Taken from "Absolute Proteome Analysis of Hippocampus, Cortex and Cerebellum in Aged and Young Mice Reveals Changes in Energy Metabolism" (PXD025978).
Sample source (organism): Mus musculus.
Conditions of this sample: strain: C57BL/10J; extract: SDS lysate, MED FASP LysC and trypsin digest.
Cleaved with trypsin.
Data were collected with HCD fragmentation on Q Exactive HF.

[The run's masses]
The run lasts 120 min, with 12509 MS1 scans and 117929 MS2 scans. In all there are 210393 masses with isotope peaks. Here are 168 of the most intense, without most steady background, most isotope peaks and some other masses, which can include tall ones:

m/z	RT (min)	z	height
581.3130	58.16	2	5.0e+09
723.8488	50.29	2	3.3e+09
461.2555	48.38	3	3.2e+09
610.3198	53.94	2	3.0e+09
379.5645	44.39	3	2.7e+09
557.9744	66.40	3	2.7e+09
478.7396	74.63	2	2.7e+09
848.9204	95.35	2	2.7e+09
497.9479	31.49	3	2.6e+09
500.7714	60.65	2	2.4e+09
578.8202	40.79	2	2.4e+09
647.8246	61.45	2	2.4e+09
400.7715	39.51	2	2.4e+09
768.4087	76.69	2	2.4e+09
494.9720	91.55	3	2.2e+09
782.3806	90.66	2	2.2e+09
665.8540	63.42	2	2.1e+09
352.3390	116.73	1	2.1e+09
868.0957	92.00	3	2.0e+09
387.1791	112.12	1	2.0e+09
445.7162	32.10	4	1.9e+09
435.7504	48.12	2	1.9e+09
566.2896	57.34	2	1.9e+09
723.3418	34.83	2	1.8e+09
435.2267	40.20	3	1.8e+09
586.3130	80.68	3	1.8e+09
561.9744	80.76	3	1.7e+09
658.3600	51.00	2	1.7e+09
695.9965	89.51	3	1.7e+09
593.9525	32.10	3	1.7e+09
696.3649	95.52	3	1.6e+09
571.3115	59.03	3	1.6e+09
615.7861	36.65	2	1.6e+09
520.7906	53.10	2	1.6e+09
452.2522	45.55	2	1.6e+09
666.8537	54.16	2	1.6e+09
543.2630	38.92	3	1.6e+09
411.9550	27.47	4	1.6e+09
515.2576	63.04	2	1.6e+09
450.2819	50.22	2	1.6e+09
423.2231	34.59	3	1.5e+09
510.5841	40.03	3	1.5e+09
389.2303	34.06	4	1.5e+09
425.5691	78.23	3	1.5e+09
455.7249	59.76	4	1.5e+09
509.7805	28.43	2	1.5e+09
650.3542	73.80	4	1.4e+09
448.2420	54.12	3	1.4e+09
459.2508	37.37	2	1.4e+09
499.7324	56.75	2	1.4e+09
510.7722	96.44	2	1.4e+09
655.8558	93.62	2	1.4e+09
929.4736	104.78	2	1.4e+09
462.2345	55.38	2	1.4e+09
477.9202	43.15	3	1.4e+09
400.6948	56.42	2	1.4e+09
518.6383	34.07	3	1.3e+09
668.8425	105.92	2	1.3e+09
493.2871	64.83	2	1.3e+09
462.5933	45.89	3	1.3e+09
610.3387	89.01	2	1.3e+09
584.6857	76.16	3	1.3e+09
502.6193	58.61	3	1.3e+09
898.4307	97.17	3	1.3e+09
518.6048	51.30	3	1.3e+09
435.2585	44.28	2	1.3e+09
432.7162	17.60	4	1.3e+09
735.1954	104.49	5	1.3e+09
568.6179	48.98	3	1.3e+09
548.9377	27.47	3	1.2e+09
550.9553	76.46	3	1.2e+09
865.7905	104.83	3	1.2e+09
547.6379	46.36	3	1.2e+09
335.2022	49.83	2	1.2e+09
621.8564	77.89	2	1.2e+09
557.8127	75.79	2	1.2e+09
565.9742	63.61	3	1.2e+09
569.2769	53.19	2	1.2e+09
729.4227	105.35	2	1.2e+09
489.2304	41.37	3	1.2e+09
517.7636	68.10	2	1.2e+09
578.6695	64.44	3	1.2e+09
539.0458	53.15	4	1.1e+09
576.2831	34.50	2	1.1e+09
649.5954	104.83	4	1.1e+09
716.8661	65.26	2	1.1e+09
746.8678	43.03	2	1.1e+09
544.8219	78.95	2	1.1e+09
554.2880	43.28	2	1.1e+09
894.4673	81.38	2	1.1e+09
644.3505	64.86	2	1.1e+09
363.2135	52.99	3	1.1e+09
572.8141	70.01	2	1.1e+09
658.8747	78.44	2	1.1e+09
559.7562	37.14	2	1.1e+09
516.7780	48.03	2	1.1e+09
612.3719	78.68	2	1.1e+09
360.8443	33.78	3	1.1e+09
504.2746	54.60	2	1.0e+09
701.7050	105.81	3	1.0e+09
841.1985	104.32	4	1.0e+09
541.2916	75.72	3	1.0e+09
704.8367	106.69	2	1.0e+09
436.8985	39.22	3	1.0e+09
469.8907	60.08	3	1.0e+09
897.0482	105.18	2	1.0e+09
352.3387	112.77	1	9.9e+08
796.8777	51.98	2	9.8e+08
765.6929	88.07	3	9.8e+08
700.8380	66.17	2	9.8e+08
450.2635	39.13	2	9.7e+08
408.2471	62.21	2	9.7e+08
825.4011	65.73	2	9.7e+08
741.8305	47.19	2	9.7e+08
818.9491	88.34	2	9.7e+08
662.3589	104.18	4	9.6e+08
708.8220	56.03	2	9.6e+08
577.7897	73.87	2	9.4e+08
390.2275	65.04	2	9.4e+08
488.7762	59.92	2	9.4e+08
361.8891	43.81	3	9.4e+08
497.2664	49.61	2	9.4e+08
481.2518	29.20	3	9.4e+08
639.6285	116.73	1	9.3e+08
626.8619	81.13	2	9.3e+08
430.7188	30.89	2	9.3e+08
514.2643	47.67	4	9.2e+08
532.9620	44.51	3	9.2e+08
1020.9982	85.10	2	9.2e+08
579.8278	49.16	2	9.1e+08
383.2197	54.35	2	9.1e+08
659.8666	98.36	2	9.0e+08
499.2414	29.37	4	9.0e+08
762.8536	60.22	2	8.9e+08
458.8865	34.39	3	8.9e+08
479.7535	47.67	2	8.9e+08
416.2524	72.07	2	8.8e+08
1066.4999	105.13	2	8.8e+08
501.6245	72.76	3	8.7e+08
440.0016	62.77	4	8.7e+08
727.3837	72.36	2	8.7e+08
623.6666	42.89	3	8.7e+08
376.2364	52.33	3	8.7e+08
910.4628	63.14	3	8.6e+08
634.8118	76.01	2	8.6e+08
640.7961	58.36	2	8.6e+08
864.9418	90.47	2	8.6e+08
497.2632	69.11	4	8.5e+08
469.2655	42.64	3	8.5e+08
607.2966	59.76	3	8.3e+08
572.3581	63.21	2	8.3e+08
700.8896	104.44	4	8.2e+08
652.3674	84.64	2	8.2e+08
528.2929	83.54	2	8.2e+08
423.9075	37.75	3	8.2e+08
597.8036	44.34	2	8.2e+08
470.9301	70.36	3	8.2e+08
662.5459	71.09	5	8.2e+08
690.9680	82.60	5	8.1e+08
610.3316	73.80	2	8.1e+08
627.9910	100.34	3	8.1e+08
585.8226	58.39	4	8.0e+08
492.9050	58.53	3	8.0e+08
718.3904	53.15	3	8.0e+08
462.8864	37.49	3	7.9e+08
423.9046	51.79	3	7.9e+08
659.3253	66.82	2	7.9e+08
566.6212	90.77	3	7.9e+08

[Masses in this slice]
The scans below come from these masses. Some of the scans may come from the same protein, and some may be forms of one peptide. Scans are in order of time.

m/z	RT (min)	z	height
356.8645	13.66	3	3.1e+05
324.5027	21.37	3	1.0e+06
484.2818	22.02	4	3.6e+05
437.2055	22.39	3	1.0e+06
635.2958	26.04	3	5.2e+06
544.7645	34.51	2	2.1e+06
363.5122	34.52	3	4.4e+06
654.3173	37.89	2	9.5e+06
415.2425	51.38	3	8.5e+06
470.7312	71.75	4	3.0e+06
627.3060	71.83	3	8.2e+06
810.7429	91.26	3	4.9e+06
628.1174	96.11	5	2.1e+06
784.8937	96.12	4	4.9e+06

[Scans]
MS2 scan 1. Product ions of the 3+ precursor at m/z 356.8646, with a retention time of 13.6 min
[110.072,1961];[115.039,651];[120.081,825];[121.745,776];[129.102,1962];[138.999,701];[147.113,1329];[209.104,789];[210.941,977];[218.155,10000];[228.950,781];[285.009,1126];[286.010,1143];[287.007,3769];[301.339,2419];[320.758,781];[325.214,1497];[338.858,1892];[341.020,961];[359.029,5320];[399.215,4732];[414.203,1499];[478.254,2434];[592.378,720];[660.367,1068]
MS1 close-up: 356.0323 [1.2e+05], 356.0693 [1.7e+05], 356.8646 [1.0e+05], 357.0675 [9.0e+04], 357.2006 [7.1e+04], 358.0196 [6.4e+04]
ID: unassigned

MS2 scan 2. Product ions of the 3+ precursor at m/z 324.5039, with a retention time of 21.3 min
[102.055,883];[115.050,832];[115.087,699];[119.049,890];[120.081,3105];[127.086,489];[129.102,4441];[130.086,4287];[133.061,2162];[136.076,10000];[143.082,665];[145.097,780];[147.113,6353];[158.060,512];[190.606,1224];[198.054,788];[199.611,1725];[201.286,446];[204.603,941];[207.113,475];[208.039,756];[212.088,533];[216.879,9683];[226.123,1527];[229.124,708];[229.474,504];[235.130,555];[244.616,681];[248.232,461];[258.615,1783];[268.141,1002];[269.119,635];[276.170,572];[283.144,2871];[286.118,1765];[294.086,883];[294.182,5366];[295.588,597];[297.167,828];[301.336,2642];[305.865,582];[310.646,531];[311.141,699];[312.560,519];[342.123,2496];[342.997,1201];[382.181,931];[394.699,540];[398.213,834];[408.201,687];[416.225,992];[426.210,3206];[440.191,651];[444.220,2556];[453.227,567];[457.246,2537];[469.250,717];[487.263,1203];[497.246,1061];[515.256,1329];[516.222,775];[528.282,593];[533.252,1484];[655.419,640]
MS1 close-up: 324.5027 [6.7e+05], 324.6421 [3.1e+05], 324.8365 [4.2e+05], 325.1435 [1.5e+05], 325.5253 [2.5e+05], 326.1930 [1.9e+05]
ID: ERGTAYFK (very likely)
Source protein: Peptidyl-prolyl cis-trans isomerase FKBP4 (Fkbp4, P30416)
Peak assignments:
[102.055,883] = a1;[115.050,832] = n/a;[115.087,699] = n/a;[119.049,890] = n/a;[120.081,3105] = F immonium;[127.086,489] = n/a;[129.102,4441] = y1-H2O;[130.086,4287] = y1-NH3;[133.061,2162] = n/a;[136.076,10000] = Y immonium;[143.082,665] = n/a;[145.097,780] = n/a;[147.113,6353] = y1;[158.060,512] = n/a;[190.606,1224] = n/a;[198.054,788] = n/a;[199.611,1725] = n/a;[201.286,446] = n/a;[204.603,941] = n/a;[207.113,475] = n/a;[208.039,756] = n/a;[212.088,533] = n/a;[216.879,9683] = n/a;[226.123,1527] = n/a;[229.124,708] = y3²⁺;[229.474,504] = n/a;[235.130,555] = n/a;[244.616,681] = n/a;[248.232,461] = n/a;[258.615,1783] = n/a;[268.141,1002] = b2-H2O;[269.119,635] = n/a;[276.170,572] = y2-H2O;[283.144,2871] = internal YF-CO;[286.118,1765] = n/a;[294.086,883] = n/a;[294.182,5366] = y2;[295.588,597] = n/a;[297.167,828] = n/a;[301.336,2642] = n/a;[305.865,582] = n/a;[310.646,531] = n/a;[311.141,699] = internal YF;[312.560,519] = n/a;[342.123,2496] = n/a;[342.997,1201] = n/a;[382.181,931] = n/a;[394.699,540] = n/a;[398.213,834] = n/a;[408.201,687] = n/a;[416.225,992] = a4;[426.210,3206] = b4-H2O;[440.191,651] = n/a;[444.220,2556] = b4;[453.227,567] = n/a;[457.246,2537] = y3;[469.250,717] = n/a;[487.263,1203] = a5;[497.246,1061] = b5-H2O;[515.256,1329] = b5;[516.222,775] = n/a;[528.282,593] = y4;[533.252,1484] = n/a;[655.419,640] = n/a

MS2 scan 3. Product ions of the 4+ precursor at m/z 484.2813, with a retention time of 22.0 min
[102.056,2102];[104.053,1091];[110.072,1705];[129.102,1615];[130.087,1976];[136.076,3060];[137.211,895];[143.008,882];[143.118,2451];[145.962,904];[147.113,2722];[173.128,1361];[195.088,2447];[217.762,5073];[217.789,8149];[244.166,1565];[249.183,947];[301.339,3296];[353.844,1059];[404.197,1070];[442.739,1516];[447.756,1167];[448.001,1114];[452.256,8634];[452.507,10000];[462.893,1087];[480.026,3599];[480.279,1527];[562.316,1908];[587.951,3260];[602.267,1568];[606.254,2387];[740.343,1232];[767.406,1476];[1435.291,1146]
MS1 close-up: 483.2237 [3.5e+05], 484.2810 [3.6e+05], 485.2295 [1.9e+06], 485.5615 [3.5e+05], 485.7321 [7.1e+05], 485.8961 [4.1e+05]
ID: none found

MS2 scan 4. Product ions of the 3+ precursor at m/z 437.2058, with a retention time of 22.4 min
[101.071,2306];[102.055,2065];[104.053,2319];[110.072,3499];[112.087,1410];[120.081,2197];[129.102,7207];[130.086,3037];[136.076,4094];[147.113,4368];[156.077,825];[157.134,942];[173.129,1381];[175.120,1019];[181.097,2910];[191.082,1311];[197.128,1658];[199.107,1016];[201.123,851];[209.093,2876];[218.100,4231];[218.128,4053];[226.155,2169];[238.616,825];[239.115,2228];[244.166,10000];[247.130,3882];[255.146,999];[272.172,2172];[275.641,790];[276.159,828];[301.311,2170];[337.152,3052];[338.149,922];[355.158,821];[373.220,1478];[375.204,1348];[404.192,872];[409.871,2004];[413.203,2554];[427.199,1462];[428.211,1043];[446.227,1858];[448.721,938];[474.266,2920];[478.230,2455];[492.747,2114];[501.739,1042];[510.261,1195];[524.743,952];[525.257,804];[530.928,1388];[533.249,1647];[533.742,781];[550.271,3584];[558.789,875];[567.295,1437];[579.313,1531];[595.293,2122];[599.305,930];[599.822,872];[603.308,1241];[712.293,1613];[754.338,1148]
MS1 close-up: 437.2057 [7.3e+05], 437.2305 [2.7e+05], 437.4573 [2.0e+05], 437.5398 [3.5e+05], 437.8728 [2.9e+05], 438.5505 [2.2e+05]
ID: not identified

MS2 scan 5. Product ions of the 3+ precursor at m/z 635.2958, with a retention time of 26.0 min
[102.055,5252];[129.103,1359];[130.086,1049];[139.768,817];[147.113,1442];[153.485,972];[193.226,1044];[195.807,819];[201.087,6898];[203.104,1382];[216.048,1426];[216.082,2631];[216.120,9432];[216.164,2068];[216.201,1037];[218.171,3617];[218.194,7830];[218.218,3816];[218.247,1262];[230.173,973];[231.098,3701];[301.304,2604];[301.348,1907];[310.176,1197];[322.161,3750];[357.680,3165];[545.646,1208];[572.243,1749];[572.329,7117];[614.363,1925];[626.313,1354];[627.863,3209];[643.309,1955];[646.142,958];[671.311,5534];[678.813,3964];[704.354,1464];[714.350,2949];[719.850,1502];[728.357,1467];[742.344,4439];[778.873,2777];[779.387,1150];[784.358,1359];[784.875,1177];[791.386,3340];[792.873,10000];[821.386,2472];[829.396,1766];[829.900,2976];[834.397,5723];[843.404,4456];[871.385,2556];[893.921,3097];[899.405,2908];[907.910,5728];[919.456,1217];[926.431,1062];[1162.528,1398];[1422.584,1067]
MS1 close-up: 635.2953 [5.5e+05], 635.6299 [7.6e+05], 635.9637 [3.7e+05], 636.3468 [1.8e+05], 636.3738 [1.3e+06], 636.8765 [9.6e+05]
ID: GERN[+0.9840]NVAENQSRVETEA (toss-up) / GERNN[+0.9840]VAENQSRVETEA (toss-up)
Source protein: Peptidyl-prolyl cis-trans isomerase FKBP4 (Fkbp4, P30416)
Peak assignments, taking the likeliest candidate:
[102.055,5252] = E immonium;[129.103,1359] = n/a;[130.086,1049] = n/a;[139.768,817] = n/a;[147.113,1442] = n/a;[153.485,972] = n/a;[193.226,1044] = n/a;[195.807,819] = n/a;[201.087,6898] = y2-H2O;[203.104,1382] = n/a;[216.048,1426] = n/a;[216.082,2631] = n/a;[216.120,9432] = n/a;[216.164,2068] = n/a;[216.201,1037] = n/a;[218.171,3617] = n/a;[218.194,7830] = n/a;[218.218,3816] = n/a;[218.247,1262] = n/a;[230.173,973] = n/a;[231.098,3701] = n/a;[301.304,2604] = n/a;[301.348,1907] = n/a;[310.176,1197] = n/a;[322.161,3750] = n/a;[357.680,3165] = n/a;[545.646,1208] = n/a;[572.243,1749] = b5;[572.329,7117] = n/a;[614.363,1925] = n/a;[626.313,1354] = n/a;[627.863,3209] = n/a;[643.309,1955] = a6;[646.142,958] = n/a;[671.311,5534] = b6;[678.813,3964] = b12²⁺;[704.354,1464] = y6;[714.350,2949] = a7;[719.850,1502] = n/a;[728.357,1467] = b13²⁺;[742.344,4439] = b7;[778.873,2777] = n/a;[779.387,1150] = n/a;[784.358,1359] = b14-NH3²⁺;[784.875,1177] = n/a;[791.386,3340] = y7;[792.873,10000] = b14²⁺;[821.386,2472] = n/a;[829.396,1766] = n/a;[829.900,2976] = n/a;[834.397,5723] = b15-H2O²⁺;[843.404,4456] = b15²⁺;[871.385,2556] = b8;[893.921,3097] = n/a;[899.405,2908] = b16-NH3²⁺;[907.910,5728] = b16²⁺;[919.456,1217] = y8;[926.431,1062] = n/a;[1162.528,1398] = y10;[1422.584,1067] = n/a

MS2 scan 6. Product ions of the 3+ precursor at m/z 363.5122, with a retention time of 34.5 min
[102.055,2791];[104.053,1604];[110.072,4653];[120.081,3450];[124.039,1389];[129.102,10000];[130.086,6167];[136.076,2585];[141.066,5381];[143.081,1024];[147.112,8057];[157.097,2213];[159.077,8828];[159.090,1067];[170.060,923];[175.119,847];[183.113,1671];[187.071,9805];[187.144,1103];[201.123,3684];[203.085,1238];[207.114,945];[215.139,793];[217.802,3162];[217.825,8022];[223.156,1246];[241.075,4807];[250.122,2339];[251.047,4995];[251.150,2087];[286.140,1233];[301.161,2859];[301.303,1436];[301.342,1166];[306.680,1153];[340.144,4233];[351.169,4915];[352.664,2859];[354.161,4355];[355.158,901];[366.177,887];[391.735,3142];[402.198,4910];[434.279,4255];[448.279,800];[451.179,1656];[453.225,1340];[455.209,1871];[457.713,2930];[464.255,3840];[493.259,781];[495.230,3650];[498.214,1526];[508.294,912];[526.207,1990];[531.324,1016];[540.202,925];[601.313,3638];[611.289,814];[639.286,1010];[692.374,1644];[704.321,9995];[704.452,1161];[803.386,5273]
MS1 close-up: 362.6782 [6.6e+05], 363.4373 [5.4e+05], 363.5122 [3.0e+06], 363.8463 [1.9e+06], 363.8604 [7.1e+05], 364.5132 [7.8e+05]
ID: VGEVCHITCK (near certain)
Source protein: Peptidyl-prolyl cis-trans isomerase FKBP4 (Fkbp4, P30416)
Peak assignments:
[102.055,2791] = E immonium;[104.053,1604] = n/a;[110.072,4653] = H immonium;[120.081,3450] = n/a;[124.039,1389] = n/a;[129.102,10000] = a2;[130.086,6167] = y1-NH3;[136.076,2585] = n/a;[141.066,5381] = n/a;[143.081,1024] = n/a;[147.112,8057] = y1;[157.097,2213] = b2;[159.077,8828] = internal GE-CO;[159.090,1067] = n/a;[170.060,923] = n/a;[175.119,847] = n/a;[183.113,1671] = n/a;[187.071,9805] = internal GE;[187.144,1103] = internal IT-CO;[201.123,3684] = n/a;[203.085,1238] = internal VC;[207.114,945] = n/a;[215.139,793] = internal IT;[217.802,3162] = n/a;[217.825,8022] = n/a;[223.156,1246] = internal HI-CO;[241.075,4807] = internal CH;[250.122,2339] = y2;[251.047,4995] = n/a;[251.150,2087] = internal HI;[286.140,1233] = b3;[301.161,2859] = y5²⁺;[301.303,1436] = n/a;[301.342,1166] = n/a;[306.680,1153] = n/a;[340.144,4233] = internal VCH;[351.169,4915] = y3;[352.664,2859] = y6²⁺;[354.161,4355] = internal CHI;[355.158,901] = n/a;[366.177,887] = n/a;[391.735,3142] = n/a;[402.198,4910] = y7²⁺;[434.279,4255] = n/a;[448.279,800] = n/a;[451.179,1656] = n/a;[453.225,1340] = internal VCHI;[455.209,1871] = internal CHIT;[457.713,2930] = y8-H2O²⁺;[464.255,3840] = y4;[493.259,781] = n/a;[495.230,3650] = y9²⁺;[498.214,1526] = n/a;[508.294,912] = n/a;[526.207,1990] = n/a;[531.324,1016] = n/a;[540.202,925] = n/a;[601.313,3638] = y5;[611.289,814] = n/a;[639.286,1010] = n/a;[692.374,1644] = n/a;[704.321,9995] = y6;[704.452,1161] = n/a;[803.386,5273] = y7

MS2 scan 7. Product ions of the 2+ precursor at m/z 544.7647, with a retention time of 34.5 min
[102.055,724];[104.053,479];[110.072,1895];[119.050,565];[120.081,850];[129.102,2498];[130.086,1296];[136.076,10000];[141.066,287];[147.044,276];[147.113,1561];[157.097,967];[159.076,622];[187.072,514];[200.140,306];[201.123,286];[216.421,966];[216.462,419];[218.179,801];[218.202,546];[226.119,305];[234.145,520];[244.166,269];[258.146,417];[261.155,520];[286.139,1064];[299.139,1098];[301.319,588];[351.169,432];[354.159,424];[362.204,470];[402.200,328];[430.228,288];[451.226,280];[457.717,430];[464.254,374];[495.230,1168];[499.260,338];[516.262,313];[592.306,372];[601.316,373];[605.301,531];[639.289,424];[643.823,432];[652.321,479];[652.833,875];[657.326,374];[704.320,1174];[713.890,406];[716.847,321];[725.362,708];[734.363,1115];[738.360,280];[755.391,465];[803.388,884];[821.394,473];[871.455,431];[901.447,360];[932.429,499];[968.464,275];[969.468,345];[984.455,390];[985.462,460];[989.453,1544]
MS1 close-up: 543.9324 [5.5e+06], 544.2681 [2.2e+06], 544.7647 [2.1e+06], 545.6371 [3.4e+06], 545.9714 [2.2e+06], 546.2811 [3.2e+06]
Same neutral mass as scan 6, in a different charge state and at about the same time. Recurring here: scan 6's y1, y3, y4, y5, y6, y7, y7²⁺ and y9²⁺.
ID: VGEVCHITCK (near certain)
Source protein: Peptidyl-prolyl cis-trans isomerase FKBP4 (Fkbp4, P30416)
Peak assignments:
[102.055,724] = E immonium;[104.053,479] = n/a;[110.072,1895] = H immonium;[119.050,565] = n/a;[120.081,850] = n/a;[129.102,2498] = a2;[130.086,1296] = y1-NH3;[136.076,10000] = n/a;[141.066,287] = n/a;[147.044,276] = n/a;[147.113,1561] = y1;[157.097,967] = b2;[159.076,622] = n/a;[187.072,514] = n/a;[200.140,306] = n/a;[201.123,286] = n/a;[216.421,966] = n/a;[216.462,419] = n/a;[218.179,801] = n/a;[218.202,546] = n/a;[226.119,305] = n/a;[234.145,520] = n/a;[244.166,269] = n/a;[258.146,417] = a3;[261.155,520] = n/a;[286.139,1064] = b3;[299.139,1098] = n/a;[301.319,588] = n/a;[351.169,432] = y3;[354.159,424] = internal CHI;[362.204,470] = n/a;[402.200,328] = y7²⁺;[430.228,288] = n/a;[451.226,280] = n/a;[457.717,430] = y8-H2O²⁺;[464.254,374] = y4;[495.230,1168] = y9²⁺;[499.260,338] = n/a;[516.262,313] = n/a;[592.306,372] = n/a;[601.316,373] = y5;[605.301,531] = n/a;[639.289,424] = n/a;[643.823,432] = n/a;[652.321,479] = n/a;[652.833,875] = n/a;[657.326,374] = n/a;[704.320,1174] = y6;[713.890,406] = n/a;[716.847,321] = n/a;[725.362,708] = n/a;[734.363,1115] = n/a;[738.360,280] = b7;[755.391,465] = n/a;[803.388,884] = y7;[821.394,473] = b8-H2O;[871.455,431] = n/a;[901.447,360] = n/a;[932.429,499] = y8;[968.464,275] = n/a;[969.468,345] = n/a;[984.455,390] = n/a;[985.462,460] = n/a;[989.453,1544] = y9

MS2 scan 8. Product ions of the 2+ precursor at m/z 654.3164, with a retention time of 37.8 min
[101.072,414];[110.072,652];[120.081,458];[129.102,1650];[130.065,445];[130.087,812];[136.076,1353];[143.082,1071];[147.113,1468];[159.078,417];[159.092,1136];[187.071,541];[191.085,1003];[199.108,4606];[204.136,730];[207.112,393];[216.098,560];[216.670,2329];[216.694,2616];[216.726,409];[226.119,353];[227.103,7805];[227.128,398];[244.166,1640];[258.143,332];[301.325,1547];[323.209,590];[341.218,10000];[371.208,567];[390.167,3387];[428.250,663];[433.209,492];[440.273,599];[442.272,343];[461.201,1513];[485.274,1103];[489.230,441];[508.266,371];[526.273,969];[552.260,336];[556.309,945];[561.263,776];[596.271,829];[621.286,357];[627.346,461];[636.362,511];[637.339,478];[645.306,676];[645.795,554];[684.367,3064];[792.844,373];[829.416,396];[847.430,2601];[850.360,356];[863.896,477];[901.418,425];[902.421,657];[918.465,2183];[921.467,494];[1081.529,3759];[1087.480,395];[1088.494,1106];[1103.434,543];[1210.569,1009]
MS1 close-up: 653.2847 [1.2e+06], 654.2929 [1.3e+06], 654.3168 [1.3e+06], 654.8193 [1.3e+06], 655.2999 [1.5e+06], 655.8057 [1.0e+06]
ID: PEYAYGAAGSPPK (near certain)
Source protein: Peptidyl-prolyl cis-trans isomerase FKBP4 (Fkbp4, P30416)
Peak assignments:
[101.072,414] = n/a;[110.072,652] = n/a;[120.081,458] = n/a;[129.102,1650] = y1-H2O;[130.065,445] = n/a;[130.087,812] = y1-NH3;[136.076,1353] = Y immonium;[143.082,1071] = internal AA;[147.113,1468] = y1;[159.078,417] = n/a;[159.092,1136] = n/a;[187.071,541] = n/a;[191.085,1003] = n/a;[199.108,4606] = a2;[204.136,730] = n/a;[207.112,393] = n/a;[216.098,560] = internal AGS;[216.670,2329] = n/a;[216.694,2616] = n/a;[216.726,409] = n/a;[226.119,353] = n/a;[227.103,7805] = b2;[227.128,398] = n/a;[244.166,1640] = y2;[258.143,332] = n/a;[301.325,1547] = n/a;[323.209,590] = y3-H2O;[341.218,10000] = y3;[371.208,567] = n/a;[390.167,3387] = b3;[428.250,663] = y4;[433.209,492] = a4;[440.273,599] = n/a;[442.272,343] = n/a;[461.201,1513] = b4;[485.274,1103] = y5;[489.230,441] = n/a;[508.266,371] = n/a;[526.273,969] = n/a;[552.260,336] = n/a;[556.309,945] = y6;[561.263,776] = n/a;[596.271,829] = n/a;[621.286,357] = n/a;[627.346,461] = y7;[636.362,511] = n/a;[637.339,478] = n/a;[645.306,676] = p-H2O²⁺;[645.795,554] = n/a;[684.367,3064] = y8;[792.844,373] = n/a;[829.416,396] = y9-H2O;[847.430,2601] = y9;[850.360,356] = n/a;[863.896,477] = n/a;[901.418,425] = n/a;[902.421,657] = n/a;[918.465,2183] = y10;[921.467,494] = n/a;[1081.529,3759] = y11;[1087.480,395] = n/a;[1088.494,1106] = n/a;[1103.434,543] = n/a;[1210.569,1009] = y12

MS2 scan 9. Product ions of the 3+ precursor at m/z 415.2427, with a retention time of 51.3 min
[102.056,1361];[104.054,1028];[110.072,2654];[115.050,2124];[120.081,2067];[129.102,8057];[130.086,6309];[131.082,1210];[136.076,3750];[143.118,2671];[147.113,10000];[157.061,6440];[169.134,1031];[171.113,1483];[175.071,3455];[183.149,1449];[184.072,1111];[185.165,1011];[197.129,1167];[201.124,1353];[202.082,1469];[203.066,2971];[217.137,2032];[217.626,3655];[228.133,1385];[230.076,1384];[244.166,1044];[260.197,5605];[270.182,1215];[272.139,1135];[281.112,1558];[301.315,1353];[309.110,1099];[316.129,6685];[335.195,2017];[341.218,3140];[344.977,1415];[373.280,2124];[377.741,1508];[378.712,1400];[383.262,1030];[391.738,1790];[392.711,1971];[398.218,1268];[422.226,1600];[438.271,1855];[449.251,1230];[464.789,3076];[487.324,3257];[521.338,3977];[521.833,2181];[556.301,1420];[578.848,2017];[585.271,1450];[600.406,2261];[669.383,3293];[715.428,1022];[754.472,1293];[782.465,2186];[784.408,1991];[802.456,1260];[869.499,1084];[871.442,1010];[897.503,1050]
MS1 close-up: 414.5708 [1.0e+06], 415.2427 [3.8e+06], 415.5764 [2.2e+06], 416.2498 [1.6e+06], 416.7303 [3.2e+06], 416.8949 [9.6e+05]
ID: SDLYRVHLLK (near certain)
Source protein: Transforming growth factor-beta receptor-associated protein 1 (Tgfbrap1, Q3UR70)
Peak assignments:
[102.056,1361] = n/a;[104.054,1028] = n/a;[110.072,2654] = H immonium;[115.050,2124] = n/a;[120.081,2067] = n/a;[129.102,8057] = y1-H2O;[130.086,6309] = y1-NH3;[131.082,1210] = n/a;[136.076,3750] = Y immonium;[143.118,2671] = n/a;[147.113,10000] = y1;[157.061,6440] = n/a;[169.134,1031] = n/a;[171.113,1483] = n/a;[175.071,3455] = a2;[183.149,1449] = n/a;[184.072,1111] = n/a;[185.165,1011] = n/a;[197.129,1167] = n/a;[201.124,1353] = n/a;[202.082,1469] = n/a;[203.066,2971] = b2;[217.137,2032] = n/a;[217.626,3655] = n/a;[228.133,1385] = n/a;[230.076,1384] = n/a;[244.166,1044] = n/a;[260.197,5605] = y2;[270.182,1215] = n/a;[272.139,1135] = n/a;[281.112,1558] = n/a;[301.315,1353] = n/a;[309.110,1099] = n/a;[316.129,6685] = n/a;[335.195,2017] = n/a;[341.218,3140] = n/a;[344.977,1415] = n/a;[373.280,2124] = y3;[377.741,1508] = n/a;[378.712,1400] = n/a;[383.262,1030] = y6²⁺;[391.738,1790] = n/a;[392.711,1971] = n/a;[398.218,1268] = n/a;[422.226,1600] = n/a;[438.271,1855] = n/a;[449.251,1230] = n/a;[464.789,3076] = y7²⁺;[487.324,3257] = n/a;[521.338,3977] = n/a;[521.833,2181] = n/a;[556.301,1420] = internal YRVH;[578.848,2017] = y9²⁺;[585.271,1450] = n/a;[600.406,2261] = n/a;[669.383,3293] = n/a;[715.428,1022] = n/a;[754.472,1293] = n/a;[782.465,2186] = n/a;[784.408,1991] = n/a;[802.456,1260] = n/a;[869.499,1084] = n/a;[871.442,1010] = b7;[897.503,1050] = n/a

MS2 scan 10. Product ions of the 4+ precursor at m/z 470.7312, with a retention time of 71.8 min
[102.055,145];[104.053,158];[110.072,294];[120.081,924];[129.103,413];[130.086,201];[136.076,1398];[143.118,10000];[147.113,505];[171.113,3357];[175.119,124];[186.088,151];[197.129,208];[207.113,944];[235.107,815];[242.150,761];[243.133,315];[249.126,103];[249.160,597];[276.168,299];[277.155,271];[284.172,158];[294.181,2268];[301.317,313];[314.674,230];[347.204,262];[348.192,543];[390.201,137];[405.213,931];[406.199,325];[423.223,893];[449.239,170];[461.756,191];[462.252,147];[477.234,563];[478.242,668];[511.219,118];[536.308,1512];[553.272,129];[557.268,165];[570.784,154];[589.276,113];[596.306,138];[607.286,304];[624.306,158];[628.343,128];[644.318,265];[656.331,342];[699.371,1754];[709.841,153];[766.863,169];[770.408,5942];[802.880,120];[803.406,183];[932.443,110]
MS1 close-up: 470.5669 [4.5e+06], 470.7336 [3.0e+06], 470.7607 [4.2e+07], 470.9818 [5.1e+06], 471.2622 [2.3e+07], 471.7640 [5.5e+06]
ID: LYANMFERLAEEEHK (near certain)
Source protein: Peptidyl-prolyl cis-trans isomerase FKBP4 (Fkbp4, P30416)
Peak assignments:
[102.055,145] = E immonium;[104.053,158] = M immonium;[110.072,294] = H immonium;[120.081,924] = F immonium;[129.103,413] = y1-H2O;[130.086,201] = y1-NH3;[136.076,1398] = Y immonium;[143.118,10000] = n/a;[147.113,505] = y1;[171.113,3357] = n/a;[175.119,124] = n/a;[186.088,151] = n/a;[197.129,208] = n/a;[207.113,944] = y3²⁺;[235.107,815] = n/a;[242.150,761] = n/a;[243.133,315] = n/a;[249.126,103] = n/a;[249.160,597] = a2;[276.168,299] = n/a;[277.155,271] = b2;[284.172,158] = y2;[294.181,2268] = n/a;[301.317,313] = n/a;[314.674,230] = n/a;[347.204,262] = n/a;[348.192,543] = b3;[390.201,137] = n/a;[405.213,931] = n/a;[406.199,325] = n/a;[423.223,893] = n/a;[449.239,170] = n/a;[461.756,191] = n/a;[462.252,147] = n/a;[477.234,563] = n/a;[478.242,668] = n/a;[511.219,118] = n/a;[536.308,1512] = n/a;[553.272,129] = n/a;[557.268,165] = n/a;[570.784,154] = y9²⁺;[589.276,113] = n/a;[596.306,138] = b10-H2O²⁺;[607.286,304] = n/a;[624.306,158] = n/a;[628.343,128] = n/a;[644.318,265] = y10²⁺;[656.331,342] = n/a;[699.371,1754] = n/a;[709.841,153] = y11²⁺;[766.863,169] = y12²⁺;[770.408,5942] = n/a;[802.880,120] = n/a;[803.406,183] = n/a;[932.443,110] = n/a
Apparently also in the isolation window: DGVREVFEMATR, charge 3, m/z 470.57; its peaks: y1 175.119, y2 276.168, y3 347.204, y4 478.242, b5 557.268, y5 607.286, b7 803.406, b8 932.443

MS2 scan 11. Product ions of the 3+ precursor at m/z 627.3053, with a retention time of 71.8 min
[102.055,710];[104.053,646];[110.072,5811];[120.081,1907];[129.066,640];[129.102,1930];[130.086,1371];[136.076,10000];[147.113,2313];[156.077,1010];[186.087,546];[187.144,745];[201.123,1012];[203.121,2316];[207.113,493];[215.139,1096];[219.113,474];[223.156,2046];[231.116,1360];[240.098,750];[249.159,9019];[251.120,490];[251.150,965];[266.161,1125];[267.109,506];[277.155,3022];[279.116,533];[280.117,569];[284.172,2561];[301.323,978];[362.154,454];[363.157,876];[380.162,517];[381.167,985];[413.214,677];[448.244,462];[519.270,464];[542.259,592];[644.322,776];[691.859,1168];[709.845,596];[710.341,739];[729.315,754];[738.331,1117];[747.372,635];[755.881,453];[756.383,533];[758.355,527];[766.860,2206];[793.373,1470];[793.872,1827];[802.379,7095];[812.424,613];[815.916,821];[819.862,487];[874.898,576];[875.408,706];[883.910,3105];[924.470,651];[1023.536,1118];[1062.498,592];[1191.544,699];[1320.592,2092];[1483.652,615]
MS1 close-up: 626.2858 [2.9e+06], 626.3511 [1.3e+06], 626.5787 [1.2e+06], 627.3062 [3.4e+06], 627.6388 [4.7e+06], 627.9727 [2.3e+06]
Same neutral mass as scan 10, at another charge and at about the same time. Shared peaks include scan 10's b2, y1, y2, y3²⁺, y10²⁺, y11²⁺ and y12²⁺.
ID: LYANMFERLAEEEHK (near certain)
Source protein: Peptidyl-prolyl cis-trans isomerase FKBP4 (Fkbp4, P30416)
Peak assignments:
[102.055,710] = E immonium;[104.053,646] = M immonium;[110.072,5811] = H immonium;[120.081,1907] = F immonium;[129.066,640] = n/a;[129.102,1930] = y1-H2O;[130.086,1371] = y1-NH3;[136.076,10000] = Y immonium;[147.113,2313] = y1;[156.077,1010] = n/a;[186.087,546] = internal AN;[187.144,745] = n/a;[201.123,1012] = n/a;[203.121,2316] = n/a;[207.113,493] = y3²⁺;[215.139,1096] = n/a;[219.113,474] = n/a;[223.156,2046] = n/a;[231.116,1360] = n/a;[240.098,750] = n/a;[249.159,9019] = a2;[251.120,490] = internal MF-CO;[251.150,965] = n/a;[266.161,1125] = y2-H2O;[267.109,506] = internal EH;[277.155,3022] = b2;[279.116,533] = internal MF;[280.117,569] = n/a;[284.172,2561] = y2;[301.323,978] = n/a;[362.154,454] = n/a;[363.157,876] = y6-NH3²⁺;[380.162,517] = n/a;[381.167,985] = n/a;[413.214,677] = y3;[448.244,462] = n/a;[519.270,464] = n/a;[542.259,592] = y4;[644.322,776] = y10²⁺;[691.859,1168] = n/a;[709.845,596] = y11²⁺;[710.341,739] = y11²⁺+i;[729.315,754] = n/a;[738.331,1117] = n/a;[747.372,635] = n/a;[755.881,453] = n/a;[756.383,533] = n/a;[758.355,527] = y12-NH3²⁺;[766.860,2206] = y12²⁺;[793.373,1470] = y13-H2O²⁺;[793.872,1827] = y13-NH3²⁺;[802.379,7095] = y13²⁺;[812.424,613] = n/a;[815.916,821] = n/a;[819.862,487] = n/a;[874.898,576] = y14-H2O²⁺;[875.408,706] = y14-NH3²⁺;[883.910,3105] = y14²⁺;[924.470,651] = n/a;[1023.536,1118] = n/a;[1062.498,592] = n/a;[1191.544,699] = n/a;[1320.592,2092] = n/a;[1483.652,615] = n/a

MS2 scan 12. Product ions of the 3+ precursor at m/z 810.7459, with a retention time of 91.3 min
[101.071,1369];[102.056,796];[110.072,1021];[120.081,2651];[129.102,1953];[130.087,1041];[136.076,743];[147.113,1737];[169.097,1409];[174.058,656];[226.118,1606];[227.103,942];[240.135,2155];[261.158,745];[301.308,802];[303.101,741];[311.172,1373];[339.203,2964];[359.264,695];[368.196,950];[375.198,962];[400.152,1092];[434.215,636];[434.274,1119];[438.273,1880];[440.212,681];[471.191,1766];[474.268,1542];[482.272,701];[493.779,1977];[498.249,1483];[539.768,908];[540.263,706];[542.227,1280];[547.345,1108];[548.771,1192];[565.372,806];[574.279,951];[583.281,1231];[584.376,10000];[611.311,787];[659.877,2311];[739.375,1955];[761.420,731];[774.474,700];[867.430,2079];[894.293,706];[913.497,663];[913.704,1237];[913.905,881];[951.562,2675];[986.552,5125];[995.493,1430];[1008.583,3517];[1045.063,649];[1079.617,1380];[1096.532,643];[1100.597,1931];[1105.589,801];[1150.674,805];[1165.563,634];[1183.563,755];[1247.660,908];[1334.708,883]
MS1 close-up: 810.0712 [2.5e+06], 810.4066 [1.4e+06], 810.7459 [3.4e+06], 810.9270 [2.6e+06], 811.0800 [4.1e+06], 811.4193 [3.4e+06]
ID: RPLDEQQQTSFNPDNIISSLK (near certain)
Source protein: Transforming growth factor-beta receptor-associated protein 1 (Tgfbrap1, Q3UR70)
Peak assignments:
[101.071,1369] = Q immonium;[102.056,796] = E immonium;[110.072,1021] = n/a;[120.081,2651] = F immonium;[129.102,1953] = y1-H2O;[130.087,1041] = y1-NH3;[136.076,743] = n/a;[147.113,1737] = y1;[169.097,1409] = n/a;[174.058,656] = n/a;[226.118,1606] = n/a;[227.103,942] = n/a;[240.135,2155] = n/a;[261.158,745] = n/a;[301.308,802] = n/a;[303.101,741] = n/a;[311.172,1373] = n/a;[339.203,2964] = n/a;[359.264,695] = n/a;[368.196,950] = n/a;[375.198,962] = n/a;[400.152,1092] = n/a;[434.215,636] = b7²⁺;[434.274,1119] = n/a;[438.273,1880] = n/a;[440.212,681] = internal PDNI;[471.191,1766] = n/a;[474.268,1542] = n/a;[482.272,701] = b4;[493.779,1977] = y9²⁺;[498.249,1483] = b8²⁺;[539.768,908] = b9-H2O²⁺;[540.263,706] = b9-NH3²⁺;[542.227,1280] = n/a;[547.345,1108] = y5;[548.771,1192] = b9²⁺;[565.372,806] = n/a;[574.279,951] = n/a;[583.281,1231] = b10-H2O²⁺;[584.376,10000] = n/a;[611.311,787] = b5;[659.877,2311] = n/a;[739.375,1955] = b6;[761.420,731] = n/a;[774.474,700] = y7;[867.430,2079] = b7;[894.293,706] = n/a;[913.497,663] = n/a;[913.704,1237] = n/a;[913.905,881] = n/a;[951.562,2675] = n/a;[986.552,5125] = y9;[995.493,1430] = b8;[1008.583,3517] = n/a;[1045.063,649] = n/a;[1079.617,1380] = n/a;[1096.532,643] = b9;[1100.597,1931] = y10;[1105.589,801] = n/a;[1150.674,805] = n/a;[1165.563,634] = b10-H2O;[1183.563,755] = b10;[1247.660,908] = y11;[1334.708,883] = y12

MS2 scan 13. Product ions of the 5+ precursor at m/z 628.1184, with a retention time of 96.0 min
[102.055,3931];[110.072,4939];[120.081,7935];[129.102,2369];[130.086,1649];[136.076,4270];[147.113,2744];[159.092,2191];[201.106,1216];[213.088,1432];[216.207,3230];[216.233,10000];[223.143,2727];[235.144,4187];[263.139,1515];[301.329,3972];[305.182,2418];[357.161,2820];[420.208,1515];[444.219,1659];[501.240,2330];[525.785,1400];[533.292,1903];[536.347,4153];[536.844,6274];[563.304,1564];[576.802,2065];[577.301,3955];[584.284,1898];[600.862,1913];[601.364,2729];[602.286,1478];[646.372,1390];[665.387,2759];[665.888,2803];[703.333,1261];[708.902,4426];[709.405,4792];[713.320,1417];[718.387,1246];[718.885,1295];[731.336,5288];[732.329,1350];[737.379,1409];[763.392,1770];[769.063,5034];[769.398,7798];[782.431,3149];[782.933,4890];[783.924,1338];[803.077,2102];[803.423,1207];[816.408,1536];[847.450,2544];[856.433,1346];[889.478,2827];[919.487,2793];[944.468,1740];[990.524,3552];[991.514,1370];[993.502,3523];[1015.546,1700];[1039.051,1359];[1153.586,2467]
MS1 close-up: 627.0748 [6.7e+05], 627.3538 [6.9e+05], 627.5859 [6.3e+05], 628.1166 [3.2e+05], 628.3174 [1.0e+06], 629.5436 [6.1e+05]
ID: REGTGTETPMIGDRVFVHYTGWLLDGTK (near certain)
Source protein: Peptidyl-prolyl cis-trans isomerase FKBP4 (Fkbp4, P30416)
Peak assignments:
[102.055,3931] = E immonium;[110.072,4939] = H immonium;[120.081,7935] = F immonium;[129.102,2369] = y1-H2O;[130.086,1649] = y1-NH3;[136.076,4270] = Y immonium;[147.113,2744] = y1;[159.092,2191] = W immonium;[201.106,1216] = n/a;[213.088,1432] = n/a;[216.207,3230] = n/a;[216.233,10000] = n/a;[223.143,2727] = n/a;[235.144,4187] = n/a;[263.139,1515] = n/a;[301.329,3972] = n/a;[305.182,2418] = y3;[357.161,2820] = b7-H2O²⁺;[420.208,1515] = y4;[444.219,1659] = b4;[501.240,2330] = b5;[525.785,1400] = n/a;[533.292,1903] = y5;[536.347,4153] = n/a;[536.844,6274] = n/a;[563.304,1564] = n/a;[576.802,2065] = n/a;[577.301,3955] = y10²⁺;[584.284,1898] = b6-H2O;[600.862,1913] = n/a;[601.364,2729] = n/a;[602.286,1478] = b6;[646.372,1390] = y6;[665.387,2759] = n/a;[665.888,2803] = n/a;[703.333,1261] = a7;[708.902,4426] = n/a;[709.405,4792] = n/a;[713.320,1417] = b7-H2O;[718.387,1246] = n/a;[718.885,1295] = n/a;[731.336,5288] = b7;[732.329,1350] = n/a;[737.379,1409] = n/a;[763.392,1770] = n/a;[769.063,5034] = y20³⁺;[769.398,7798] = y20³⁺+i;[782.431,3149] = n/a;[782.933,4890] = n/a;[783.924,1338] = n/a;[803.077,2102] = n/a;[803.423,1207] = n/a;[816.408,1536] = n/a;[847.450,2544] = n/a;[856.433,1346] = n/a;[889.478,2827] = y8;[919.487,2793] = n/a;[944.468,1740] = n/a;[990.524,3552] = y9;[991.514,1370] = n/a;[993.502,3523] = n/a;[1015.546,1700] = n/a;[1039.051,1359] = y18²⁺;[1153.586,2467] = y10

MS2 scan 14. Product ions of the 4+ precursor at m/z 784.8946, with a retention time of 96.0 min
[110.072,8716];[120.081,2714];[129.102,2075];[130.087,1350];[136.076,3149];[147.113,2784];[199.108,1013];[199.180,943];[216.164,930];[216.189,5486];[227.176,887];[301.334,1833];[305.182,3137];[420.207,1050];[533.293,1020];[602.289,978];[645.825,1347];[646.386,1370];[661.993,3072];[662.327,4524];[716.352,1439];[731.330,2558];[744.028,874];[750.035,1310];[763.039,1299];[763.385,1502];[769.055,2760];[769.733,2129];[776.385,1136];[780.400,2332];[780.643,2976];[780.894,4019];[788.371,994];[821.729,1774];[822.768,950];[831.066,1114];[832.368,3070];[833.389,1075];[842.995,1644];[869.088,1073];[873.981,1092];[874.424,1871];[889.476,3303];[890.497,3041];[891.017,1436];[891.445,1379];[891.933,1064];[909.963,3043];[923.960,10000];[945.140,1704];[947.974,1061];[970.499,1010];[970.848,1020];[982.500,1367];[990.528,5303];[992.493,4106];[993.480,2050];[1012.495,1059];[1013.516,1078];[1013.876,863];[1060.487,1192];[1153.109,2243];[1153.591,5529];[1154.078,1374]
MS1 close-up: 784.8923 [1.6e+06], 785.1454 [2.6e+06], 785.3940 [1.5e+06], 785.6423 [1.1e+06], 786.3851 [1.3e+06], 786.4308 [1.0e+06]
Same neutral mass as scan 13, at another charge and at about the same time. Recurring here: scan 13's y3, y4, y5, y6, y8, y9, y10 and y20³⁺.
ID: REGTGTETPMIGDRVFVHYTGWLLDGTK (near certain)
Source protein: Peptidyl-prolyl cis-trans isomerase FKBP4 (Fkbp4, P30416)
Peak assignments:
[110.072,8716] = H immonium;[120.081,2714] = F immonium;[129.102,2075] = y1-H2O;[130.087,1350] = y1-NH3;[136.076,3149] = Y immonium;[147.113,2784] = y1;[199.108,1013] = internal TP;[199.180,943] = internal LL-CO;[216.164,930] = n/a;[216.189,5486] = n/a;[227.176,887] = internal LL;[301.334,1833] = n/a;[305.182,3137] = y3;[420.207,1050] = y4;[533.293,1020] = y5;[602.289,978] = b6;[645.825,1347] = y11²⁺;[646.386,1370] = y6;[661.993,3072] = b18³⁺;[662.327,4524] = b18³⁺+i;[716.352,1439] = b19³⁺;[731.330,2558] = b7;[744.028,874] = n/a;[750.035,1310] = b20³⁺;[763.039,1299] = n/a;[763.385,1502] = n/a;[769.055,2760] = y20³⁺;[769.733,2129] = n/a;[776.385,1136] = n/a;[780.400,2332] = p-H2O⁴⁺;[780.643,2976] = p-NH3⁴⁺;[780.894,4019] = p-NH3⁴⁺+i;[788.371,994] = n/a;[821.729,1774] = n/a;[822.768,950] = n/a;[831.066,1114] = b22³⁺;[832.368,3070] = b8;[833.389,1075] = n/a;[842.995,1644] = n/a;[869.088,1073] = n/a;[873.981,1092] = n/a;[874.424,1871] = b16²⁺;[889.476,3303] = y8;[890.497,3041] = n/a;[891.017,1436] = n/a;[891.445,1379] = n/a;[891.933,1064] = n/a;[909.963,3043] = n/a;[923.960,10000] = b17²⁺;[945.140,1704] = n/a;[947.974,1061] = n/a;[970.499,1010] = n/a;[970.848,1020] = n/a;[982.500,1367] = y17²⁺;[990.528,5303] = y9;[992.493,4106] = b18²⁺;[993.480,2050] = n/a;[1012.495,1059] = n/a;[1013.516,1078] = n/a;[1013.876,863] = n/a;[1060.487,1192] = b10;[1153.109,2243] = y20²⁺;[1153.591,5529] = y10;[1154.078,1374] = n/a

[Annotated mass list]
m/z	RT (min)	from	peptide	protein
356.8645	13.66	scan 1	unknown	-
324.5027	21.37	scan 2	ERGTAYFK	Fkbp4
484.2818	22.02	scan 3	unknown	-
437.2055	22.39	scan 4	unknown	-
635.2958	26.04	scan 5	GERN[+0.9840]NVAENQSRVETEA (site uncertain)	Fkbp4
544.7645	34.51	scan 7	VGEVCHITCK	Fkbp4
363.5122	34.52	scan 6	VGEVCHITCK	Fkbp4
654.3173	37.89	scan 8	PEYAYGAAGSPPK	Fkbp4
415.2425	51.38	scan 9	SDLYRVHLLK	Tgfbrap1
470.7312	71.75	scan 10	LYANMFERLAEEEHK	Fkbp4
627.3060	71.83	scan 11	LYANMFERLAEEEHK	Fkbp4
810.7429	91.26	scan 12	RPLDEQQQTSFNPDNIISSLK	Tgfbrap1
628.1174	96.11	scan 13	REGTGTETPMIGDRVFVHYTGWLLDGTK	Fkbp4
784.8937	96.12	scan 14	REGTGTETPMIGDRVFVHYTGWLLDGTK	Fkbp4

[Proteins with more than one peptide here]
- Scans 2, 5, 6, 7, 8, 10, 11, 13 and 14: 6 peptides of Peptidyl-prolyl cis-trans isomerase FKBP4 (Fkbp4, P30416). These scans cover residues 39-66, 99-121, 275-282, 410-424 and 442-458 of its 458 residues.
- Scans 9 and 12: 2 peptides of Transforming growth factor-beta receptor-associated protein 1 (Tgfbrap1, Q3UR70). These scans cover residues 564-584 and 648-657 of its 860 residues.